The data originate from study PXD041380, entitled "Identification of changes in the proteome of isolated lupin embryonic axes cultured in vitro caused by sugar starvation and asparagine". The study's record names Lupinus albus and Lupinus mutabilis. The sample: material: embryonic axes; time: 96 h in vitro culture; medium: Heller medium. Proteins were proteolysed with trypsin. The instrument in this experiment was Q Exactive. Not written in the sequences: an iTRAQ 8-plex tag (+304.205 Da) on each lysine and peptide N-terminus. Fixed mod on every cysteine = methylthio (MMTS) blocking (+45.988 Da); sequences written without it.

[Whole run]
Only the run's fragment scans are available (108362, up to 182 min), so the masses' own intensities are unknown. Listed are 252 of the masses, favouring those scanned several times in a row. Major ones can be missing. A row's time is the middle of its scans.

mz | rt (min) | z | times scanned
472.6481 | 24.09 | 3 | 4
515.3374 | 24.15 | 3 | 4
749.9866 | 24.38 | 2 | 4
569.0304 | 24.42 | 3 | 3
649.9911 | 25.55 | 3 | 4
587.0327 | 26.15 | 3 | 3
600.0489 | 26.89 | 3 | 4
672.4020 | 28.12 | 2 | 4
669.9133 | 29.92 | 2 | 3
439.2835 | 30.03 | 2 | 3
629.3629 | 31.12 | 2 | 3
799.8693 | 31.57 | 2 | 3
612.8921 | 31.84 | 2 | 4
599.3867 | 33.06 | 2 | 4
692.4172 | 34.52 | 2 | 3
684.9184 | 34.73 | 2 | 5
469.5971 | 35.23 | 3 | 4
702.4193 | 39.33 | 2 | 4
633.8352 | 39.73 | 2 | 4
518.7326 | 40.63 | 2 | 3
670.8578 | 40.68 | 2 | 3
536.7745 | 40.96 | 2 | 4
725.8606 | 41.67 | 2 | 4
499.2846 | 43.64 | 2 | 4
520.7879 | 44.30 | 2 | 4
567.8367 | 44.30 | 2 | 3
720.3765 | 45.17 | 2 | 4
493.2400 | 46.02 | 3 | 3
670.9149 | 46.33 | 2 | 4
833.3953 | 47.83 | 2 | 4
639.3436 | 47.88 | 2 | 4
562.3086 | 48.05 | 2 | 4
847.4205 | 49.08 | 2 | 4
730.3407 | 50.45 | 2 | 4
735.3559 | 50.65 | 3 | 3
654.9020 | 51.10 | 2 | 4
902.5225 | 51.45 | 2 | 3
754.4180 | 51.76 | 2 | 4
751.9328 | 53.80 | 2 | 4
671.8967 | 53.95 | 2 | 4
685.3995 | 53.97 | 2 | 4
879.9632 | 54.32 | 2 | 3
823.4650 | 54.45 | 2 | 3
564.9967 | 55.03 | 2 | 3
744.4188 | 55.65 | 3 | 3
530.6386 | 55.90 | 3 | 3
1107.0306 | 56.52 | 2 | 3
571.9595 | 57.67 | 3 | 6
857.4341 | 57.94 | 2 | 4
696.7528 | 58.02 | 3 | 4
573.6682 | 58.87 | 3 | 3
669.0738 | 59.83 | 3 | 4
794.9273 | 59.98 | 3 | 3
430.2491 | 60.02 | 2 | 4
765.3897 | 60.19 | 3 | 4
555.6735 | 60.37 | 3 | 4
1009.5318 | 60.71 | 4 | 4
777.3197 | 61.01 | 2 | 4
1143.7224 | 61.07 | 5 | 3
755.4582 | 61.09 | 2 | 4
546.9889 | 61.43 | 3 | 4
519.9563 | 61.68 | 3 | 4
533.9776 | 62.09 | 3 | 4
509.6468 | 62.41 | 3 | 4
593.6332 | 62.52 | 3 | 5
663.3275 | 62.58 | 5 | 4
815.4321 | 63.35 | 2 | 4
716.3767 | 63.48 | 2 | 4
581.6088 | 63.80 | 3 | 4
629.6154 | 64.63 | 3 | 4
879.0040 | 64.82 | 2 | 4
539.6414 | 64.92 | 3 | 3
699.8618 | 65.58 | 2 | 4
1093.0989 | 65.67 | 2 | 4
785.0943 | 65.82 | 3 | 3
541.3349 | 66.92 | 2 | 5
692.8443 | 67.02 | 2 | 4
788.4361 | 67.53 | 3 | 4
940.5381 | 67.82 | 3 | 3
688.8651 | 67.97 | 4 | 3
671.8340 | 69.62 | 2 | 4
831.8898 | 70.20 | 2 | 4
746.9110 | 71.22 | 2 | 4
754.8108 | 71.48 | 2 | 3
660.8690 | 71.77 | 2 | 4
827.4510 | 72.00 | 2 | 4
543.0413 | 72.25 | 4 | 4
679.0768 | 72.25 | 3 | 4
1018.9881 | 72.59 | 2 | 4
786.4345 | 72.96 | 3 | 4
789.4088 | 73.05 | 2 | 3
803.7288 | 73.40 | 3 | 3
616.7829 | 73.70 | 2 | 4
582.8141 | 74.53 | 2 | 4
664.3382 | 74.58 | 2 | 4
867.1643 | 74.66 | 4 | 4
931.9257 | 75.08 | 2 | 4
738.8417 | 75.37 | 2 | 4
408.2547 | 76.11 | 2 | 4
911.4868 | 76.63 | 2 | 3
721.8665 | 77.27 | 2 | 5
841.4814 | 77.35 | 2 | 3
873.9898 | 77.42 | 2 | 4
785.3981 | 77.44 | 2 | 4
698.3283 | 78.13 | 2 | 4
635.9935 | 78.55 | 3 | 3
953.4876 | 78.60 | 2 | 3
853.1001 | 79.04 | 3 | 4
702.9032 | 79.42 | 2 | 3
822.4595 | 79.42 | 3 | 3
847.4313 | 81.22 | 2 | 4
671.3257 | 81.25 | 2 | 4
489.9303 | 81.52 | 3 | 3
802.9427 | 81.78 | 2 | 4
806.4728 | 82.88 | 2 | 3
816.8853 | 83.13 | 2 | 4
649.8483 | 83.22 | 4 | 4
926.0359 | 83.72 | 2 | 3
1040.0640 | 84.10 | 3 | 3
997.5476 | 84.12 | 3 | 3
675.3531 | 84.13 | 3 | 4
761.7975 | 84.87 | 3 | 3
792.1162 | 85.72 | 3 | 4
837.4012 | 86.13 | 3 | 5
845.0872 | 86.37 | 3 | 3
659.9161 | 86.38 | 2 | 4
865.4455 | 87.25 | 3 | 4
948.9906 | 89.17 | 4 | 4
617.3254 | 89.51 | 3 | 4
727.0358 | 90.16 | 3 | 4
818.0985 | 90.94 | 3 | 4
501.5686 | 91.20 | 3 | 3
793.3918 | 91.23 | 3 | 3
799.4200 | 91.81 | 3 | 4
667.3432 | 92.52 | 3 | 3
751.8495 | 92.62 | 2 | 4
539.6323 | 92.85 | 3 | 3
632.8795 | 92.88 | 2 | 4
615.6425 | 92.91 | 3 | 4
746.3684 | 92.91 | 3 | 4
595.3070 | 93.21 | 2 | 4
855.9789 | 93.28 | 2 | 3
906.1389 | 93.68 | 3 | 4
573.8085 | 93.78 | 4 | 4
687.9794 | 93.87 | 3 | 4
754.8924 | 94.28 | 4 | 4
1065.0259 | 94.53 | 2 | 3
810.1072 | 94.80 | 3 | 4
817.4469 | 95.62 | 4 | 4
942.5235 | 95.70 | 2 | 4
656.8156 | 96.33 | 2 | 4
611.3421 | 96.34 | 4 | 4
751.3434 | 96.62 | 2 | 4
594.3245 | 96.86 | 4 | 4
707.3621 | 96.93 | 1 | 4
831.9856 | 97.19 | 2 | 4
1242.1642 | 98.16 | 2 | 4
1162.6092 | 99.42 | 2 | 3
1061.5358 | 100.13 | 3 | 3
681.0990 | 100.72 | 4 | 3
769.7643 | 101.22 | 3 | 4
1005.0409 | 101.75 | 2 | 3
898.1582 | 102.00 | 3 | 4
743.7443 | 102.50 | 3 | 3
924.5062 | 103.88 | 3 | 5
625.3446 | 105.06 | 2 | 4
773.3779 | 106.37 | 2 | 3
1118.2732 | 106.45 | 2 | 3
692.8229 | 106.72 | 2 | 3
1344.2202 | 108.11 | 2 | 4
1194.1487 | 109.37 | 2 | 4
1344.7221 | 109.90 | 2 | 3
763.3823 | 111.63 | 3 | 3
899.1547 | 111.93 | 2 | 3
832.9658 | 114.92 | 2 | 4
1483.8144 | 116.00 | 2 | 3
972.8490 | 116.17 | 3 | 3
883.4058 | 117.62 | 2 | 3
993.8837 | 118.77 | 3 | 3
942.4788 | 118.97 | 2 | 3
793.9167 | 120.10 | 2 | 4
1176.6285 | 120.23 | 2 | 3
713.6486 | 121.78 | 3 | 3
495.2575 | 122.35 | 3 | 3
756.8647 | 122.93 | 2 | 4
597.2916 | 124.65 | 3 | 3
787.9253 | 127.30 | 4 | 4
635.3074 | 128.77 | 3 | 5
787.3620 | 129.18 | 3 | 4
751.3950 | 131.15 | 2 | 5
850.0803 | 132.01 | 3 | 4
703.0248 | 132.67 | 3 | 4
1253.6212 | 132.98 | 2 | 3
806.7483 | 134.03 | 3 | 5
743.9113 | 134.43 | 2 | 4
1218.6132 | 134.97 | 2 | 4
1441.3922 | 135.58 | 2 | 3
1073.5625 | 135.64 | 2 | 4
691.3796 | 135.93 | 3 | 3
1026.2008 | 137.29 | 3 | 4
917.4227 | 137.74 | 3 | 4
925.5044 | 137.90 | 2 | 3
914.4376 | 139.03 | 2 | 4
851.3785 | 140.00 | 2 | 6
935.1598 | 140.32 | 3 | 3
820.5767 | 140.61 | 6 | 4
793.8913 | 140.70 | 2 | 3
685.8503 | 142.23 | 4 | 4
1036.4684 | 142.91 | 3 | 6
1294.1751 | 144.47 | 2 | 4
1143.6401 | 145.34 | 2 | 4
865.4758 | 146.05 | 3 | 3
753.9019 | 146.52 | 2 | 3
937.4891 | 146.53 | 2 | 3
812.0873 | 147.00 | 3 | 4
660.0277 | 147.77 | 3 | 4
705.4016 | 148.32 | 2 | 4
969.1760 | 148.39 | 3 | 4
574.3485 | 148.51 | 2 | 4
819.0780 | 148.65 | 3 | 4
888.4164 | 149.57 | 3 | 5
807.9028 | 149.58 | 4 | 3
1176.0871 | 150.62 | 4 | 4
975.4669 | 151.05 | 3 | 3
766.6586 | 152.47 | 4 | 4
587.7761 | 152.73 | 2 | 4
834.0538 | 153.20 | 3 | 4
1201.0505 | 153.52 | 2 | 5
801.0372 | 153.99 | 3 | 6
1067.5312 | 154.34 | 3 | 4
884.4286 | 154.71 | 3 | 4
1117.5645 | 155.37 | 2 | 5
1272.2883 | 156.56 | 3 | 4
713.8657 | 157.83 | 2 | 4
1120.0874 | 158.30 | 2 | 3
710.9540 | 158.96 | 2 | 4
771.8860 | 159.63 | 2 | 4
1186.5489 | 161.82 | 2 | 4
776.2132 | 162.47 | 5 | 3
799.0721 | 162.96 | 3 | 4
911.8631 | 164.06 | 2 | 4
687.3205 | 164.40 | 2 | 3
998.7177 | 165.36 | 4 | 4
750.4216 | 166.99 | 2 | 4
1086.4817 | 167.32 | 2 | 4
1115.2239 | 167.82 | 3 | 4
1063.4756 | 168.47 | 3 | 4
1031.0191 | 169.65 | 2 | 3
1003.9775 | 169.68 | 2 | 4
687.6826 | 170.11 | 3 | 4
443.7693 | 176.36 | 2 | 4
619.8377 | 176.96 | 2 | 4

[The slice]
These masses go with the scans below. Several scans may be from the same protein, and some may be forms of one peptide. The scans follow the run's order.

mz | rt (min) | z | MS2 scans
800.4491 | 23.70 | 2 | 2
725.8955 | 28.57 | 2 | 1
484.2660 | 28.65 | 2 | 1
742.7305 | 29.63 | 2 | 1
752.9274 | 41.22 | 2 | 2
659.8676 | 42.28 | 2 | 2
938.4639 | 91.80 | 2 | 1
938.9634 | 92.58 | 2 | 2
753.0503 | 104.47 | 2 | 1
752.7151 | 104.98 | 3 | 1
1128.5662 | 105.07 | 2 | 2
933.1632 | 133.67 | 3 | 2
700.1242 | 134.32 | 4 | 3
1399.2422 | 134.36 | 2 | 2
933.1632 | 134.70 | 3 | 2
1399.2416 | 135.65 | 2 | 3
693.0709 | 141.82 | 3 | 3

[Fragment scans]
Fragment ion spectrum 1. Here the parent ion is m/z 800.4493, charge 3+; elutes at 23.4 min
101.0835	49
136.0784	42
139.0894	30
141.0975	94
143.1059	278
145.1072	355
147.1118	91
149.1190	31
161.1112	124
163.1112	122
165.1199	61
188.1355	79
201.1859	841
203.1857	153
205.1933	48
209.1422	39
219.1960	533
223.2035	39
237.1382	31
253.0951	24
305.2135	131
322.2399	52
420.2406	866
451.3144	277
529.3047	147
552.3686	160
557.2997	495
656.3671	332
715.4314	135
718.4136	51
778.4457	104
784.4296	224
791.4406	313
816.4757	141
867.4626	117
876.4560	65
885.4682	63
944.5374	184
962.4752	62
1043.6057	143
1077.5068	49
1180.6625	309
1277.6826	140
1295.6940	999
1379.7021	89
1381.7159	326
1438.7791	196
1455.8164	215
Leading candidate: no reliable match
Seems to contain ions of: DHVQTYTK (2+), giving y2 552.3686, b2 557.2997, b3 656.3671, y3 715.4314, b4 784.4296, y4 816.4757, b5 885.4682, y5 944.5374, y6 1043.6057, y7 1180.6625

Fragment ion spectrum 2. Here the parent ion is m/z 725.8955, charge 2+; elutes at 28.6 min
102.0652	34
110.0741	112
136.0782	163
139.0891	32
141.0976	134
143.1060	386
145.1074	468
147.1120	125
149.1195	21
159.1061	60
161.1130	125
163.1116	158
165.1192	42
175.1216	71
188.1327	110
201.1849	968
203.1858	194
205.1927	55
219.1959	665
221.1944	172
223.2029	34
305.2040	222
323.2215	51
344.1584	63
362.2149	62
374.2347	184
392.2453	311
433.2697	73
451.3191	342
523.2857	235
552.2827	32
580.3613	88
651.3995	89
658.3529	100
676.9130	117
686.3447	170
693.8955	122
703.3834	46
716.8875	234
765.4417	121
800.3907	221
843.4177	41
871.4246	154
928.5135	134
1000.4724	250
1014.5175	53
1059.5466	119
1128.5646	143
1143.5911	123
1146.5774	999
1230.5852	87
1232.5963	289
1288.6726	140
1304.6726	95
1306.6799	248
Leading candidate: SMYNAEK (confidence 0.99)
Annotated peaks:
y1 +K	451.3191
y2 +E	580.3613
y3 +A	651.3995
y4 +N	765.4417
y5 +Y	928.5135
y6 +M	1059.5466
b1 +S	392.2453
b2 +M	523.2857
b3 +Y	686.3447
b4 +N	800.3907
b5 +A	871.4246
b6 +E	1000.4724
a3	658.3529
prec-H2O^2	716.8875
Y immonium	136.0782

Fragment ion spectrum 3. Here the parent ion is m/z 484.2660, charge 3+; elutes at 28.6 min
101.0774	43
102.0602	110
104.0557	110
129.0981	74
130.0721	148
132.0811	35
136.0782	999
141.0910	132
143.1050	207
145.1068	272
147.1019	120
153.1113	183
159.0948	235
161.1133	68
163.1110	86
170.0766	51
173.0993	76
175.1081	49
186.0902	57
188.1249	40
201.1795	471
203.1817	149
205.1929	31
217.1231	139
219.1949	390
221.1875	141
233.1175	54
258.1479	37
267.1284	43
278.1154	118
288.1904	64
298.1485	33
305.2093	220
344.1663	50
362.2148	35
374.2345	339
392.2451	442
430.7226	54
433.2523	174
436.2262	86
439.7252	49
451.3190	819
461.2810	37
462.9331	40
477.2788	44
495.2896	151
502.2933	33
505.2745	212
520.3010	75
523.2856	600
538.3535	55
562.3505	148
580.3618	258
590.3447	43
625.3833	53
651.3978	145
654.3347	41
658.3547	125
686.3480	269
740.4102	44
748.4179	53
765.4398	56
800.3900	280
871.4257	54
The same neutral mass as scan 2, at another charge and at about the same time. Recurring here: scan 2's b2, b3, b4, b5, y1, y2, y3 and y4.
Leading candidate: SMYNAEK (confidence 0.99)
Annotated peaks:
y1 +K	451.3190
y2 +E	580.3618
y3 +A	651.3978
y4 +N	765.4398
b1 +S	392.2451
b2 +M	523.2856
b3 +Y	686.3480
b4 +N	800.3900
b5 +A	871.4257
y2-H2O	562.3505
y4-NH3	748.4179
b2-H2O	505.2745
a2	495.2896
a3	658.3547
YN internal	278.1154
Y immonium	136.0782

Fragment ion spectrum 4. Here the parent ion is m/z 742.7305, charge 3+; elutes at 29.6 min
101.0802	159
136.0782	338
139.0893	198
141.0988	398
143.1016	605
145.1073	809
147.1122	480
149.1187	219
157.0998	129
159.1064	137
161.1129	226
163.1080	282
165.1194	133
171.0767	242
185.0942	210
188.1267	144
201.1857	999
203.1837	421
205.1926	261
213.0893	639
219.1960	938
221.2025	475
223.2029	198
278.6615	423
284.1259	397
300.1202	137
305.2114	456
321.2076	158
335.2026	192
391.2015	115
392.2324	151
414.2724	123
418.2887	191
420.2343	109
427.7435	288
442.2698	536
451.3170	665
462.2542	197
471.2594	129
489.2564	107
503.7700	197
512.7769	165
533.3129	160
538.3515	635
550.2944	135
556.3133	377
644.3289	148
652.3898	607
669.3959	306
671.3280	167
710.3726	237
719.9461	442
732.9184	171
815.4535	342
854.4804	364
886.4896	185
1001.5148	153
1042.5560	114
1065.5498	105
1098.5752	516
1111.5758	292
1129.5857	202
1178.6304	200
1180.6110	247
Leading candidate: unassigned

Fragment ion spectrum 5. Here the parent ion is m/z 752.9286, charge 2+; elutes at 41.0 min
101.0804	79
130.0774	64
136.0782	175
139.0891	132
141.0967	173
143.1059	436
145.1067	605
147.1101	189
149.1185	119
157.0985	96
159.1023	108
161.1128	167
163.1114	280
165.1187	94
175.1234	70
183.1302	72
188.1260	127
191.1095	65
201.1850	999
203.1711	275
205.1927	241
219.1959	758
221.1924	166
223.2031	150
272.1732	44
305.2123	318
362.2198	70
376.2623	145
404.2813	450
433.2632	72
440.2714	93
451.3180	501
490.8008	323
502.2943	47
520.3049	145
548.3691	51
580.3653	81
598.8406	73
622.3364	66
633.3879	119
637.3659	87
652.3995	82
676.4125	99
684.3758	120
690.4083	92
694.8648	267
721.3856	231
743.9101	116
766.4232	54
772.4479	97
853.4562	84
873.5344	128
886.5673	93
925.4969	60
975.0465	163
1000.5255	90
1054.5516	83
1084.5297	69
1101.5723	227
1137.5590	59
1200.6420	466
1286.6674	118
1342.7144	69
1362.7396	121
Leading candidate: VTFSGEEK (confidence 0.99)
Annotated peaks:
y1 +K	451.3180
y2 +E	580.3653
y4 +GE	766.4232
y5 +S	853.4562
y6 +F	1000.5255
y7 +T	1101.5723
b1 +V	404.2813
b3 +TF	652.3995
b6 +SGE	925.4969
whole tag	305.2123

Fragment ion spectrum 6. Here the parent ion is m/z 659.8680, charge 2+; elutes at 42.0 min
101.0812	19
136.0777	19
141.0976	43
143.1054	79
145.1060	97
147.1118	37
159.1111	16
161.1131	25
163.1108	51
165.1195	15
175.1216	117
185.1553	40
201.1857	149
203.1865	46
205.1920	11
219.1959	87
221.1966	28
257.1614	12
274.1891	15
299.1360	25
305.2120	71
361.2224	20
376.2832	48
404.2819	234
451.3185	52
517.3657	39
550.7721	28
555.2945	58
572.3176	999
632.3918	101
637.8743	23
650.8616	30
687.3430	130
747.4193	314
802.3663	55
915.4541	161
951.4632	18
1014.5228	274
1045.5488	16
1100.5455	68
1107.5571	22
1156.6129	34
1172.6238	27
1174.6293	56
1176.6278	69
Leading candidate: VLDDPNSVR (confidence 0.99)
Annotated peaks:
y1 +R	175.1216
y2 +V	274.1891
y3 +S	361.2224
y5 +PN	572.3176
y6 +D	687.3430
y7 +D	802.3663
y8 +L	915.4541
b1 +V	404.2819
b2 +L	517.3657
b3 +D	632.3918
b4 +D	747.4193
b7 +PNS	1045.5488
y2-NH3	257.1614
y5-NH3	555.2945
a1	376.2832
prec-H2O^2	650.8616
PNS internal	299.1360
whole tag	305.2120

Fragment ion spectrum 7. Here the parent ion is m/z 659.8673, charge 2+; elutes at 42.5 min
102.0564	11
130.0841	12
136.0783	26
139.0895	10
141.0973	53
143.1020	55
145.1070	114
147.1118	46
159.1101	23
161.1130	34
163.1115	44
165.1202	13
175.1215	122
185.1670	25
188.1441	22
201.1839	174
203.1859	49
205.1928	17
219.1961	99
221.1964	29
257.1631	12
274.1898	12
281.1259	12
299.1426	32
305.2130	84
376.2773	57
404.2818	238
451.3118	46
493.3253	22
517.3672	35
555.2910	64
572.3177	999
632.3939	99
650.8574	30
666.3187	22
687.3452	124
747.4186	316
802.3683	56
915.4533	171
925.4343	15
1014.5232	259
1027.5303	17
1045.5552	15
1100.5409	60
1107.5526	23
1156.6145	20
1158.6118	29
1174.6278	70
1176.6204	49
Same precursor as scan 6. The peaks in common include scan 6's b4, b7, y1, y2, y5, y6, y7 and y8.
Leading candidate: VLDDPNSVR (confidence 0.99)
Annotated peaks:
y1 +R	175.1215
y2 +V	274.1898
y5 +PNS	572.3177
y6 +D	687.3452
y7 +D	802.3683
y8 +L	915.4533
b1 +V	404.2818
b2 +L	517.3672
b3 +D	632.3939
b4 +D	747.4186
b7 +PNS	1045.5552
y2-NH3	257.1631
y5-NH3	555.2910
b7-H2O	1027.5303
prec-H2O^2	650.8574
whole tag	305.2130

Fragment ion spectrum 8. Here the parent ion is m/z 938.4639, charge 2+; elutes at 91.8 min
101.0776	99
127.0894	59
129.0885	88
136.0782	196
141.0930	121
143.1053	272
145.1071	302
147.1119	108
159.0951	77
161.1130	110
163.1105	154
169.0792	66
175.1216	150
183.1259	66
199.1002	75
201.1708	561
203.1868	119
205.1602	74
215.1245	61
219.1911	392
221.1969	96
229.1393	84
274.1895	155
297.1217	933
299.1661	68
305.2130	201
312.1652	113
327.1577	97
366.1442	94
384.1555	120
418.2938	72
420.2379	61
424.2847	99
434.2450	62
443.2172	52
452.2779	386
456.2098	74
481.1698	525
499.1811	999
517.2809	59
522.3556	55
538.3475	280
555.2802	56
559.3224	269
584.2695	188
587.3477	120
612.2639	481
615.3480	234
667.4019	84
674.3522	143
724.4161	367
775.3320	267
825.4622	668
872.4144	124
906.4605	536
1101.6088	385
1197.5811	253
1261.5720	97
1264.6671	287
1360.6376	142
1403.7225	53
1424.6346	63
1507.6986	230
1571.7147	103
Leading candidate: FYPIDM[+15.9949]DDGVEVR (confidence 0.55)
Annotated peaks:
y1 +R	175.1216
y2 +V	274.1895
y5 +GVE	559.3224
y6 +D	674.3522
y11	1261.5720
y12 +Y	1424.6346
b1 +F	452.2779
b2 +Y	615.3480
y8-CH4SO	872.4144
y11-CH4SO	1197.5811
y12-CH4SO	1360.6376
a1	424.2847
a2	587.3477
prec-CH4SO^2	906.4605
Y immonium	136.0782
whole tag	305.2130

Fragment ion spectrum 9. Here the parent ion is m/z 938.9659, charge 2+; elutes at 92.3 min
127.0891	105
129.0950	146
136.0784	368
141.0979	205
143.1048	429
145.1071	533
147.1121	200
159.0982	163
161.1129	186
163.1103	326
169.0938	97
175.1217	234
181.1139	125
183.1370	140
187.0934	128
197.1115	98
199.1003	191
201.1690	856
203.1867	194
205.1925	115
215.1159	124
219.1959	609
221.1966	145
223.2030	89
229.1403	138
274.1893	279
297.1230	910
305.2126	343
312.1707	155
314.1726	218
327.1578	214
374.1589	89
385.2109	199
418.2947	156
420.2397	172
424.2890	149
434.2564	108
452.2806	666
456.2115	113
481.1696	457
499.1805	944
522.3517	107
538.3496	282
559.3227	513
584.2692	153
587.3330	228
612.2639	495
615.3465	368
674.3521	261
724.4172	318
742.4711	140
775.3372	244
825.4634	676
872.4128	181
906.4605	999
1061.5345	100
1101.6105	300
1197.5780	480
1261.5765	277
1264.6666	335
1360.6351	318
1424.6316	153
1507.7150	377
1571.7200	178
Leading candidate: FYPIDM[+15.9949]DDGVEVR via the M+1 peak (confidence 0.98)
Annotated peaks:
y1 +R	175.1217
y2 +V	274.1893
y5 +GVE	559.3227
y6 +D	674.3521
y11	1261.5765
y12 +Y	1424.6316
b1 +F	452.2806
b2 +Y	615.3465
y8-CH4SO	872.4128
y11-CH4SO	1197.5780
y12-CH4SO	1360.6351
a1	424.2890
prec-CH4SO^2	906.4605
Y immonium	136.0784
whole tag	305.2126

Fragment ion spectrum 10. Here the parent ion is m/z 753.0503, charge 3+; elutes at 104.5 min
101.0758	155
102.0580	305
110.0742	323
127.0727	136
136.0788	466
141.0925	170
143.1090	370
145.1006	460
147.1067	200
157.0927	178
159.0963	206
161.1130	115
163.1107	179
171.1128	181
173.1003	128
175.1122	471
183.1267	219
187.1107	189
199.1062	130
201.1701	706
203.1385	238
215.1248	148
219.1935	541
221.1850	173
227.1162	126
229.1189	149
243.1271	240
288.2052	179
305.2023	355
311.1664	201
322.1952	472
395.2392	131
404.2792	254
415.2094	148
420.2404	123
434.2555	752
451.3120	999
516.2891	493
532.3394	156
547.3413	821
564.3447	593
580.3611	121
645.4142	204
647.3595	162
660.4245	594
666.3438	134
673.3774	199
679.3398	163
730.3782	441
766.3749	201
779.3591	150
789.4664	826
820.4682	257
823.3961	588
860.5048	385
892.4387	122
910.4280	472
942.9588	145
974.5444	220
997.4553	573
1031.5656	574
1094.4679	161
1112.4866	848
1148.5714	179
Leading candidate: EILEANGLDSSGSDLEFR via the M+1 peak (confidence 0.99)
Annotated peaks:
y5	679.3398
y6 +S	766.3749
y7 +G	823.3961
y8 +S	910.4280
y9 +S	997.4553
y10 +D	1112.4866
b1 +E	434.2555
b2 +I	547.3413
b3 +L	660.4245
b4 +E	789.4664
b5 +A	860.5048
b6 +N	974.5444
b7 +G	1031.5656
y10-H2O	1094.4679

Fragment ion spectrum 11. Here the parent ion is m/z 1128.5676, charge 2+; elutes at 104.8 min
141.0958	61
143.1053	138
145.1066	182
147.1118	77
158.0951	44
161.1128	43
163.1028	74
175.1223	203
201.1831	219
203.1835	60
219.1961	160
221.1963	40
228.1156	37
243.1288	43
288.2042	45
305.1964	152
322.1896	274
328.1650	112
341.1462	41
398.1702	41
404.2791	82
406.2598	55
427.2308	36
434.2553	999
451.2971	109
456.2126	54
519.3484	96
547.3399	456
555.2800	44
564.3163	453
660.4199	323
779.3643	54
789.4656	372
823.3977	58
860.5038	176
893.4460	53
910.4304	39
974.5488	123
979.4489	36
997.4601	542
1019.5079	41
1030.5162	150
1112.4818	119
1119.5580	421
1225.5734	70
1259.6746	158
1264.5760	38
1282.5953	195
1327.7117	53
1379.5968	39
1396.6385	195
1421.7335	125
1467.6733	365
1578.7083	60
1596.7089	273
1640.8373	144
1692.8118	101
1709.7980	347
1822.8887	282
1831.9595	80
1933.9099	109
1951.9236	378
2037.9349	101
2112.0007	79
Leading candidate: EILEANGLDSSGSDLEFR (confidence 0.99)
Annotated peaks:
y1 +R	175.1223
y2 +F	322.1896
y4 +LE	564.3163
y7 +GSD	823.3977
y8 +S	910.4304
y9 +S	997.4601
y10 +D	1112.4818
y11 +L	1225.5734
y12 +G	1282.5953
y13 +N	1396.6385
y14 +A	1467.6733
y15 +E	1596.7089
y16 +L	1709.7980
y17 +I	1822.8887
b1 +E	434.2553
b2 +I	547.3399
b3 +L	660.4199
b4 +E	789.4656
b5 +A	860.5038
b6 +N	974.5488
b9 +GLD	1259.6746
b14	1692.8118
y1-NH3	158.0951
y9-H2O	979.4489
y12-H2O	1264.5760
y13-NH3	1379.5968
y15-H2O	1578.7083
a1	406.2598
a2	519.3484
prec-H2O^2	1119.5580

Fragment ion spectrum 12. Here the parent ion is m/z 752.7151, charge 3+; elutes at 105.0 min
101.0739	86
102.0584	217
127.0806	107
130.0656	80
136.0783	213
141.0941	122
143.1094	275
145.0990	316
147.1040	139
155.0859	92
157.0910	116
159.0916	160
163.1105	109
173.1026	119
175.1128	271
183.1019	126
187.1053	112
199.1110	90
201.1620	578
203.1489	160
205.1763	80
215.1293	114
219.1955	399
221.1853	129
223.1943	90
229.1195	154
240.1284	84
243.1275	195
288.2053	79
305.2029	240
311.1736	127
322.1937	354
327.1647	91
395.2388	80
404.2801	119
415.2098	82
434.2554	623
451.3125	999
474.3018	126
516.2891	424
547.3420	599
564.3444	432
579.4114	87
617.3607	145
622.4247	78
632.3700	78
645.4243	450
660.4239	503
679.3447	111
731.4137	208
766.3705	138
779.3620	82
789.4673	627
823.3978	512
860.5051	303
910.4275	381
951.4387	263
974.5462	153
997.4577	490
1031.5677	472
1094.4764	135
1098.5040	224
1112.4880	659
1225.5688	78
Same neutral mass as scan 11, at another charge and at about the same time. Shared peaks include that scan's b4, b5, b6, y7, y8, y9, y10 and y11.
Leading candidate: EILEANGLDSSGSDLEFR (confidence 0.99)
Annotated peaks:
y5	679.3447
y6 +S	766.3705
y7 +G	823.3978
y8 +S	910.4275
y9 +S	997.4577
y10 +D	1112.4880
y11 +L	1225.5688
b1 +E	434.2554
b2 +I	547.3420
b3 +L	660.4239
b4 +E	789.4673
b5 +A	860.5051
b6 +N	974.5462
b7 +G	1031.5677
y10-H2O	1094.4764
LD internal	229.1195

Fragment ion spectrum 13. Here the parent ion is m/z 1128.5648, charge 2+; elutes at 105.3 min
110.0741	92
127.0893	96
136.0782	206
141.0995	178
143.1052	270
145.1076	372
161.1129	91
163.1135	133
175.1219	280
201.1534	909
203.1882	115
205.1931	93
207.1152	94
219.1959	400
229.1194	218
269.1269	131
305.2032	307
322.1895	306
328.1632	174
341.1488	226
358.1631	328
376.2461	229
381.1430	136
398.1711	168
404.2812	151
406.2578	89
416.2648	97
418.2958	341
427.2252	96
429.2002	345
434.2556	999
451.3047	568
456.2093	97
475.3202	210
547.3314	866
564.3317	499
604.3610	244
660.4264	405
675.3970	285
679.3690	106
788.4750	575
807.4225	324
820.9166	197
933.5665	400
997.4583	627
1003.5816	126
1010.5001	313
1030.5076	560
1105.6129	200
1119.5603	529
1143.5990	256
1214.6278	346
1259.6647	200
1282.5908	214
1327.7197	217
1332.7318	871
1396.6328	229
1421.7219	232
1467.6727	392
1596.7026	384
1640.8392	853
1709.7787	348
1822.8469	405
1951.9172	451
Same precursor as scan 11. The peaks in common include that scan's y1, y2, y9, y12, y13, y14, y15 and y16.
Leading candidate: EILEANGLDSSGSDLEFR (confidence 0.99)
Annotated peaks:
y1 +R	175.1219
y2 +F	322.1895
y9	997.4583
y12 +GLD	1282.5908
y13 +N	1396.6328
y14 +A	1467.6727
y15 +E	1596.7026
y16 +L	1709.7787
y17 +I	1822.8469
b1 +E	434.2556
b2 +I	547.3314
b3 +L	660.4264
b9	1259.6647
a1	406.2578
prec-H2O^2	1119.5603
DLE internal	358.1631

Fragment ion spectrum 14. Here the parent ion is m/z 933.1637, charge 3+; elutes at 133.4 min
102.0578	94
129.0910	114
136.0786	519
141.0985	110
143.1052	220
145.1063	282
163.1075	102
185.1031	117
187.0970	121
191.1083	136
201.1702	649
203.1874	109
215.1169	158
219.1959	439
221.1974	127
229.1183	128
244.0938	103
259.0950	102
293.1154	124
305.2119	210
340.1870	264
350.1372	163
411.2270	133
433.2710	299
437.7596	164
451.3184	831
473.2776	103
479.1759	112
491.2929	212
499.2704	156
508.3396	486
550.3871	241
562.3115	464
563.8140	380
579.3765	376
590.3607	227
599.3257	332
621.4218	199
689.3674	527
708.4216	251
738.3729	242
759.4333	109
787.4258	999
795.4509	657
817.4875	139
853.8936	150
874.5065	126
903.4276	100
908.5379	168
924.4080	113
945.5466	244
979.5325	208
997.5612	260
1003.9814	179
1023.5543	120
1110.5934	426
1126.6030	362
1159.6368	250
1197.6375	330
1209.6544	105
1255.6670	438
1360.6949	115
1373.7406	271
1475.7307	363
Leading candidate: QEPQPLEAYDLVSDLSEAGK (confidence 0.99)
Annotated peaks:
y1 +K	451.3184
y2 +G	508.3396
y3 +A	579.3765
y4 +E	708.4216
y5 +S	795.4509
y6 +L	908.5379
y7 +D	1023.5543
y8 +S	1110.5934
y9 +V	1209.6544
b1 +Q	433.2710
b2 +E	562.3115
b4 +PQ	787.4258
b6 +PL	997.5612
b7 +E	1126.6030
b8 +A	1197.6375
b9 +Y	1360.6949
b10 +D	1475.7307
a4	759.4333
DL internal	229.1183
PLE internal	340.1870
AYD internal	350.1372
EAYD internal	479.1759
whole tag	305.2119

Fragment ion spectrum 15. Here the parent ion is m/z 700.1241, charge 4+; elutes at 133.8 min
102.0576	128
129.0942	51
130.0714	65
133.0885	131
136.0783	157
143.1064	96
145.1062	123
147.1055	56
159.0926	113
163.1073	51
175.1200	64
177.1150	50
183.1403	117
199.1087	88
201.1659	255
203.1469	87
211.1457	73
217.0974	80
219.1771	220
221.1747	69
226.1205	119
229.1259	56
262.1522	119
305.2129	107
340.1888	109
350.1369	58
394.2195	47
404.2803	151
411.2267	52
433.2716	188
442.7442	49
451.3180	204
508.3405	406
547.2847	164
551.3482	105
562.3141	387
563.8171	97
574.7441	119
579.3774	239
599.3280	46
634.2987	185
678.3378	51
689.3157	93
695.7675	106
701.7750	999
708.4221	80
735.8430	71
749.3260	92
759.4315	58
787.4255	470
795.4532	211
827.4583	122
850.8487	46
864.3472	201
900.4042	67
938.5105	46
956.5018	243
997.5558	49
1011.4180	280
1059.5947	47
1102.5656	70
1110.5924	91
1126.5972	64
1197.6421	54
The same neutral mass as scan 14, in a different charge state and at about the same time. The peaks in common include scan 14's b7, b8, y1, y2, y3, y4, y5 and y8.
Leading candidate: QEPQPLEAYDLVSDLSEAGK (confidence 0.99)
Annotated peaks:
y1 +K	451.3180
y2 +G	508.3405
y3 +A	579.3774
y4 +E	708.4221
y5 +S	795.4532
y8 +SDL	1110.5924
b1 +Q	433.2716
b2 +E	562.3141
b4 +PQ	787.4255
b6 +PL	997.5558
b7 +E	1126.5972
b8 +A	1197.6421
y8-NH3^2	547.2847
a4	759.4315
PLE internal	340.1888
AYD internal	350.1369
PLEA internal	411.2267
PLEAYD internal	689.3157
Y immonium	136.0783
whole tag	305.2129

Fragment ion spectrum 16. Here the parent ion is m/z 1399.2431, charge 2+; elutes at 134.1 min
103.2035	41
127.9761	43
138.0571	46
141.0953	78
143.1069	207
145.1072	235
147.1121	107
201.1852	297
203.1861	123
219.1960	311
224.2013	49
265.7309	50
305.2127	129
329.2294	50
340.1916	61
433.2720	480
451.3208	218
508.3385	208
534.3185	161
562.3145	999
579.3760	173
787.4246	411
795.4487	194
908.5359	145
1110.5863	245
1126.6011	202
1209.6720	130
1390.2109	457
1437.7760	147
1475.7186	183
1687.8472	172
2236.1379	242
The same neutral mass as scan 14, in a different charge state. The peaks in common include that scan's b10, y1, y2, y3, y5, y6, y8 and y9.
Leading candidate: QEPQPLEAYDLVSDLSEAGK (confidence 0.99)
Annotated peaks:
y1 +K	451.3208
y2 +G	508.3385
y3 +A	579.3760
y5 +SE	795.4487
y6 +L	908.5359
y8 +SD	1110.5863
y9 +V	1209.6720
y11 +DL	1437.7760
y18	2236.1379
b1 +Q	433.2720
b2 +E	562.3145
b4 +PQ	787.4246
b7 +PLE	1126.6011
b10 +AYD	1475.7186
a2	534.3185
prec-H2O^2	1390.2109
whole tag	305.2127

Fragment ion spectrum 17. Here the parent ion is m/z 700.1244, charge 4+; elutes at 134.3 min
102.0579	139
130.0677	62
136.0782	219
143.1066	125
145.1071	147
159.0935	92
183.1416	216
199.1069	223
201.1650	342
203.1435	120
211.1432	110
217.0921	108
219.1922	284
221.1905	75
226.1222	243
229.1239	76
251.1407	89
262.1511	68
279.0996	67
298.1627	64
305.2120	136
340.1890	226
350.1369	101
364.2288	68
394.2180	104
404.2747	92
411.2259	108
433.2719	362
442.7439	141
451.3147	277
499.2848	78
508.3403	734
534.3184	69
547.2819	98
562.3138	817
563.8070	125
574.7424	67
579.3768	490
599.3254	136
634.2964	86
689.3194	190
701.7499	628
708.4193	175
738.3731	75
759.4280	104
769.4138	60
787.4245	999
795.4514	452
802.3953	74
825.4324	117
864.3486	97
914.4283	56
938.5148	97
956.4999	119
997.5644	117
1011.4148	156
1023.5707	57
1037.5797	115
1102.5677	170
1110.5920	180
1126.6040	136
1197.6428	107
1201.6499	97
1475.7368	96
The same neutral mass as scan 14, in a different charge state. The peaks in common include that scan's b10, y1, y2, y3, y4, y5, y7 and y8.
Leading candidate: QEPQPLEAYDLVSDLSEAGK (confidence 0.99)
Annotated peaks:
y1 +K	451.3147
y2 +G	508.3403
y3 +A	579.3768
y4 +E	708.4193
y5 +S	795.4514
y7 +DL	1023.5707
y8 +S	1110.5920
b1 +Q	433.2719
b2 +E	562.3138
b4 +PQ	787.4245
b6 +PL	997.5644
b7 +E	1126.6040
b8 +A	1197.6428
b10 +YD	1475.7368
y8-NH3^2	547.2819
b4-H2O	769.4138
a2	534.3184
a4	759.4280
PL internal	211.1432
YD internal	279.0996
PLE internal	340.1890
AYD internal	350.1369
PLEA internal	411.2259
Y immonium	136.0782
whole tag	305.2120

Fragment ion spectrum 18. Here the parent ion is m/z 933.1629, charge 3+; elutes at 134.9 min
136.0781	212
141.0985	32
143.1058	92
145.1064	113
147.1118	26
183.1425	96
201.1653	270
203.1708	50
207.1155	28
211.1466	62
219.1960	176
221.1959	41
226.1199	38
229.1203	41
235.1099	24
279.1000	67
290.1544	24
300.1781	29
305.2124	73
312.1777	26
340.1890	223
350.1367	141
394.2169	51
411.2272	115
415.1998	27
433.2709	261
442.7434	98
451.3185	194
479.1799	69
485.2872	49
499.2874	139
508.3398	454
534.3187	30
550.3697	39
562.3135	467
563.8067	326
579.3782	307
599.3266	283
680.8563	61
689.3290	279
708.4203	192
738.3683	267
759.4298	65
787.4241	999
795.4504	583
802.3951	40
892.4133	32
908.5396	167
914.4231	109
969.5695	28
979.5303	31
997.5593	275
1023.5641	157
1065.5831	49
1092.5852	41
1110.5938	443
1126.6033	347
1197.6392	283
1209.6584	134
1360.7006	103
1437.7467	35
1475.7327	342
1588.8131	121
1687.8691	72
The same neutral mass as scan 15, in a different charge state. Recurring here: that scan's b7, b8, y1, y2, y3, y4, y5 and y8.
Leading candidate: QEPQPLEAYDLVSDLSEAGK (confidence 0.99)
Annotated peaks:
y1 +K	451.3185
y2 +G	508.3398
y3 +A	579.3782
y4 +E	708.4203
y5 +S	795.4504
y6 +L	908.5396
y7 +D	1023.5641
y8 +S	1110.5938
y9 +V	1209.6584
b1 +Q	433.2709
b2 +E	562.3135
b4 +PQ	787.4241
b6 +PL	997.5593
b7 +E	1126.6033
b8 +A	1197.6392
b9 +Y	1360.7006
b10 +D	1475.7327
b11 +L	1588.8131
b12 +V	1687.8691
y8-H2O	1092.5852
a2	534.3187
a4	759.4298
a6	969.5695
PQ internal	226.1199
DL internal	229.1203
PLE internal	340.1890
AYD internal	350.1367
EAYD internal	479.1799
Y immonium	136.0781
whole tag	305.2124

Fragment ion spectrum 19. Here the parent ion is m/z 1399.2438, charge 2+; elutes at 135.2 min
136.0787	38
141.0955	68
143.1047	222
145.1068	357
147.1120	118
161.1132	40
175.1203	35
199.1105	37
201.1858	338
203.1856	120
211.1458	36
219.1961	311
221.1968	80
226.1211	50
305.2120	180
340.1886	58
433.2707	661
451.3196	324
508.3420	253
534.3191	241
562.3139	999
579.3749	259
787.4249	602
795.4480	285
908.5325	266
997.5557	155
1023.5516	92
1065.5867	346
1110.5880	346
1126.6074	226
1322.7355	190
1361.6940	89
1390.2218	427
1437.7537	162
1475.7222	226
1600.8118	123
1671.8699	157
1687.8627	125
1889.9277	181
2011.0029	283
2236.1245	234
Same precursor as scan 16. Shared peaks include scan 16's y1, y2, y3, y5, y6, y8, y11 and y18.
Leading candidate: QEPQPLEAYDLVSDLSEAGK (confidence 0.99)
Annotated peaks:
y1 +K	451.3196
y2 +G	508.3420
y3 +A	579.3749
y5 +SE	795.4480
y6 +L	908.5325
y7 +D	1023.5516
y8 +S	1110.5880
y10 +LV	1322.7355
y11 +D	1437.7537
y12 +Y	1600.8118
y13 +A	1671.8699
y18	2236.1245
b1 +Q	433.2707
b2 +E	562.3139
b4 +PQ	787.4249
b6 +PL	997.5557
b7 +E	1126.6074
b10 +AYD	1475.7222
b12 +LV	1687.8627
b14 +SD	1889.9277
a2	534.3191
prec-H2O^2	1390.2218
Y immonium	136.0787
whole tag	305.2120

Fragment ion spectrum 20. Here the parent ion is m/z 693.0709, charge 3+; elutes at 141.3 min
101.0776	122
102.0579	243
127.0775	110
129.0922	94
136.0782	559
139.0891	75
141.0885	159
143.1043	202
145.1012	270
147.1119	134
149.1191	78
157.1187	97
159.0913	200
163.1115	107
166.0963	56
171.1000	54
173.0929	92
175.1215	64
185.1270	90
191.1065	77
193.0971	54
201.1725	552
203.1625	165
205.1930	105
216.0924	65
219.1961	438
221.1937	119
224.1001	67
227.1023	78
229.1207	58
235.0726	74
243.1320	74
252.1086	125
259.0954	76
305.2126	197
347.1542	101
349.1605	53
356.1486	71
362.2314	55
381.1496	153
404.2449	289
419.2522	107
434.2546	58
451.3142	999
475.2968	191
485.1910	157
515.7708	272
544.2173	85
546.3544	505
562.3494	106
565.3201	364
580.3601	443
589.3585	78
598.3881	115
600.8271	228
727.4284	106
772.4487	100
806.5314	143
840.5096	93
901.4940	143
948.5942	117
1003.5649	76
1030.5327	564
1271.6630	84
Leading candidate: VAAPEEEVAALLEK (confidence 0.99)
Annotated peaks:
y1 +K	451.3142
y2 +E	580.3601
y4 +LL	806.5314
y6 +AA	948.5942
b3 +VAA	546.3544
b5 +PE	772.4487
b6 +E	901.4940
b7 +E	1030.5327
b10 +VAA	1271.6630
y2-H2O	562.3494
whole tag	305.2126

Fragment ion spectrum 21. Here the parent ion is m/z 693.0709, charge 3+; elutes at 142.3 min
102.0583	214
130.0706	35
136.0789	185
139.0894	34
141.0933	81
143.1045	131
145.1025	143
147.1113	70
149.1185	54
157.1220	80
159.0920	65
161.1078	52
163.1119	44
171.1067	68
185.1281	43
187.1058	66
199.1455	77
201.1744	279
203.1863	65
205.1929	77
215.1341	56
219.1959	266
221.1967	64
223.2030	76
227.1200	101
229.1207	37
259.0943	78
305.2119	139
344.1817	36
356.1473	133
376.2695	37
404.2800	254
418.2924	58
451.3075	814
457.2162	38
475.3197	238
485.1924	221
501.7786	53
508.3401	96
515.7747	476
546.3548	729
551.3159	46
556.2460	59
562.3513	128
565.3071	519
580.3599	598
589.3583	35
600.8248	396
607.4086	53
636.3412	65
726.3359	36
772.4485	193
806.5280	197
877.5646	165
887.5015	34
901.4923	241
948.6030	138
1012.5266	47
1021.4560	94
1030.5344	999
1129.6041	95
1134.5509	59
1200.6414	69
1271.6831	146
Same precursor as scan 20. Recurring here: that scan's b3, b5, b6, b7, b10, y2, y4 and y6.
Leading candidate: VAAPEEEVAALLEK (confidence 0.99)
Annotated peaks:
y2 +EK	580.3599
y4 +LL	806.5280
y5 +A	877.5646
y6 +A	948.6030
b1 +V	404.2800
b2 +A	475.3197
b3 +A	546.3548
b5 +PE	772.4485
b6 +E	901.4923
b7 +E	1030.5344
b8 +V	1129.6041
b9 +A	1200.6414
b10 +A	1271.6831
y2-H2O	562.3513
b7-H2O	1012.5266
AL internal	185.1281
EE internal	259.0943
PEE internal	356.1473
whole tag	305.2119

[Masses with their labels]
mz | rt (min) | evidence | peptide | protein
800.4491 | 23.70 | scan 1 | unlabelled | -
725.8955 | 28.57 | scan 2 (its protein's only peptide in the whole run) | SMYNAEK | Putative ribosomal protein S8 (A0A6A4NXH0) (rests on one peptide)
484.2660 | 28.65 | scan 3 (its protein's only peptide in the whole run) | SMYNAEK | Putative ribosomal protein S8 (A0A6A4NXH0) (rests on one peptide)
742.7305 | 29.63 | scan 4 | unlabelled | -
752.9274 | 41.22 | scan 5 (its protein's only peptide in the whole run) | VTFSGEEK | Uncharacterized protein (A0AAV1W517) (rests on one peptide)
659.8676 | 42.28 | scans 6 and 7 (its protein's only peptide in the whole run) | VLDDPNSVR | Dual specificity protein phosphatase 4 (A0AAV1XI69) (rests on one peptide)
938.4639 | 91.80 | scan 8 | FYPIDM[+15.9949]DDGVEVR (uncertain) | Poly [ADP-ribose] polymerase (A0AAV1YIX2), if the peptide is right
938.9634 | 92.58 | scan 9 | FYPIDM[+15.9949]DDGVEVR via the M+1 peak | Poly [ADP-ribose] polymerase (A0AAV1YIX2)
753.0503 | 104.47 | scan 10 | EILEANGLDSSGSDLEFR via the M+1 peak | Poly [ADP-ribose] polymerase (A0AAV1YIX2)
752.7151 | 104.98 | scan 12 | EILEANGLDSSGSDLEFR | Poly [ADP-ribose] polymerase (A0AAV1YIX2)
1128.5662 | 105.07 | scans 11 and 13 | EILEANGLDSSGSDLEFR | Poly [ADP-ribose] polymerase (A0AAV1YIX2)
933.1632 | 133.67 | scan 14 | QEPQPLEAYDLVSDLSEAGK | Poly [ADP-ribose] polymerase (A0AAV1YIX2)
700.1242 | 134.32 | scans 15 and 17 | QEPQPLEAYDLVSDLSEAGK | Poly [ADP-ribose] polymerase (A0AAV1YIX2)
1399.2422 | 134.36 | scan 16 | QEPQPLEAYDLVSDLSEAGK | Poly [ADP-ribose] polymerase (A0AAV1YIX2)
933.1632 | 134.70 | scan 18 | QEPQPLEAYDLVSDLSEAGK | Poly [ADP-ribose] polymerase (A0AAV1YIX2)
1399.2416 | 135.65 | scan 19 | QEPQPLEAYDLVSDLSEAGK | Poly [ADP-ribose] polymerase (A0AAV1YIX2)
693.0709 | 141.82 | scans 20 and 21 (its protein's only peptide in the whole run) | VAAPEEEVAALLEK | Putative transcription factor C2H2 family (A0A6A4QYD0) (rests on one peptide)

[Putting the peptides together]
- Scans 9, 10, 11, 12, 13, 14, 15, 16, 17, 18 and 19: 3 peptides of Poly [ADP-ribose] polymerase (LLUT_LOCUS35037, A0AAV1YIX2, Lupinus luteus). These scans cover residues 62-79, 258-277 and 416-428 of its 764 residues. Scan 8 may belong here too.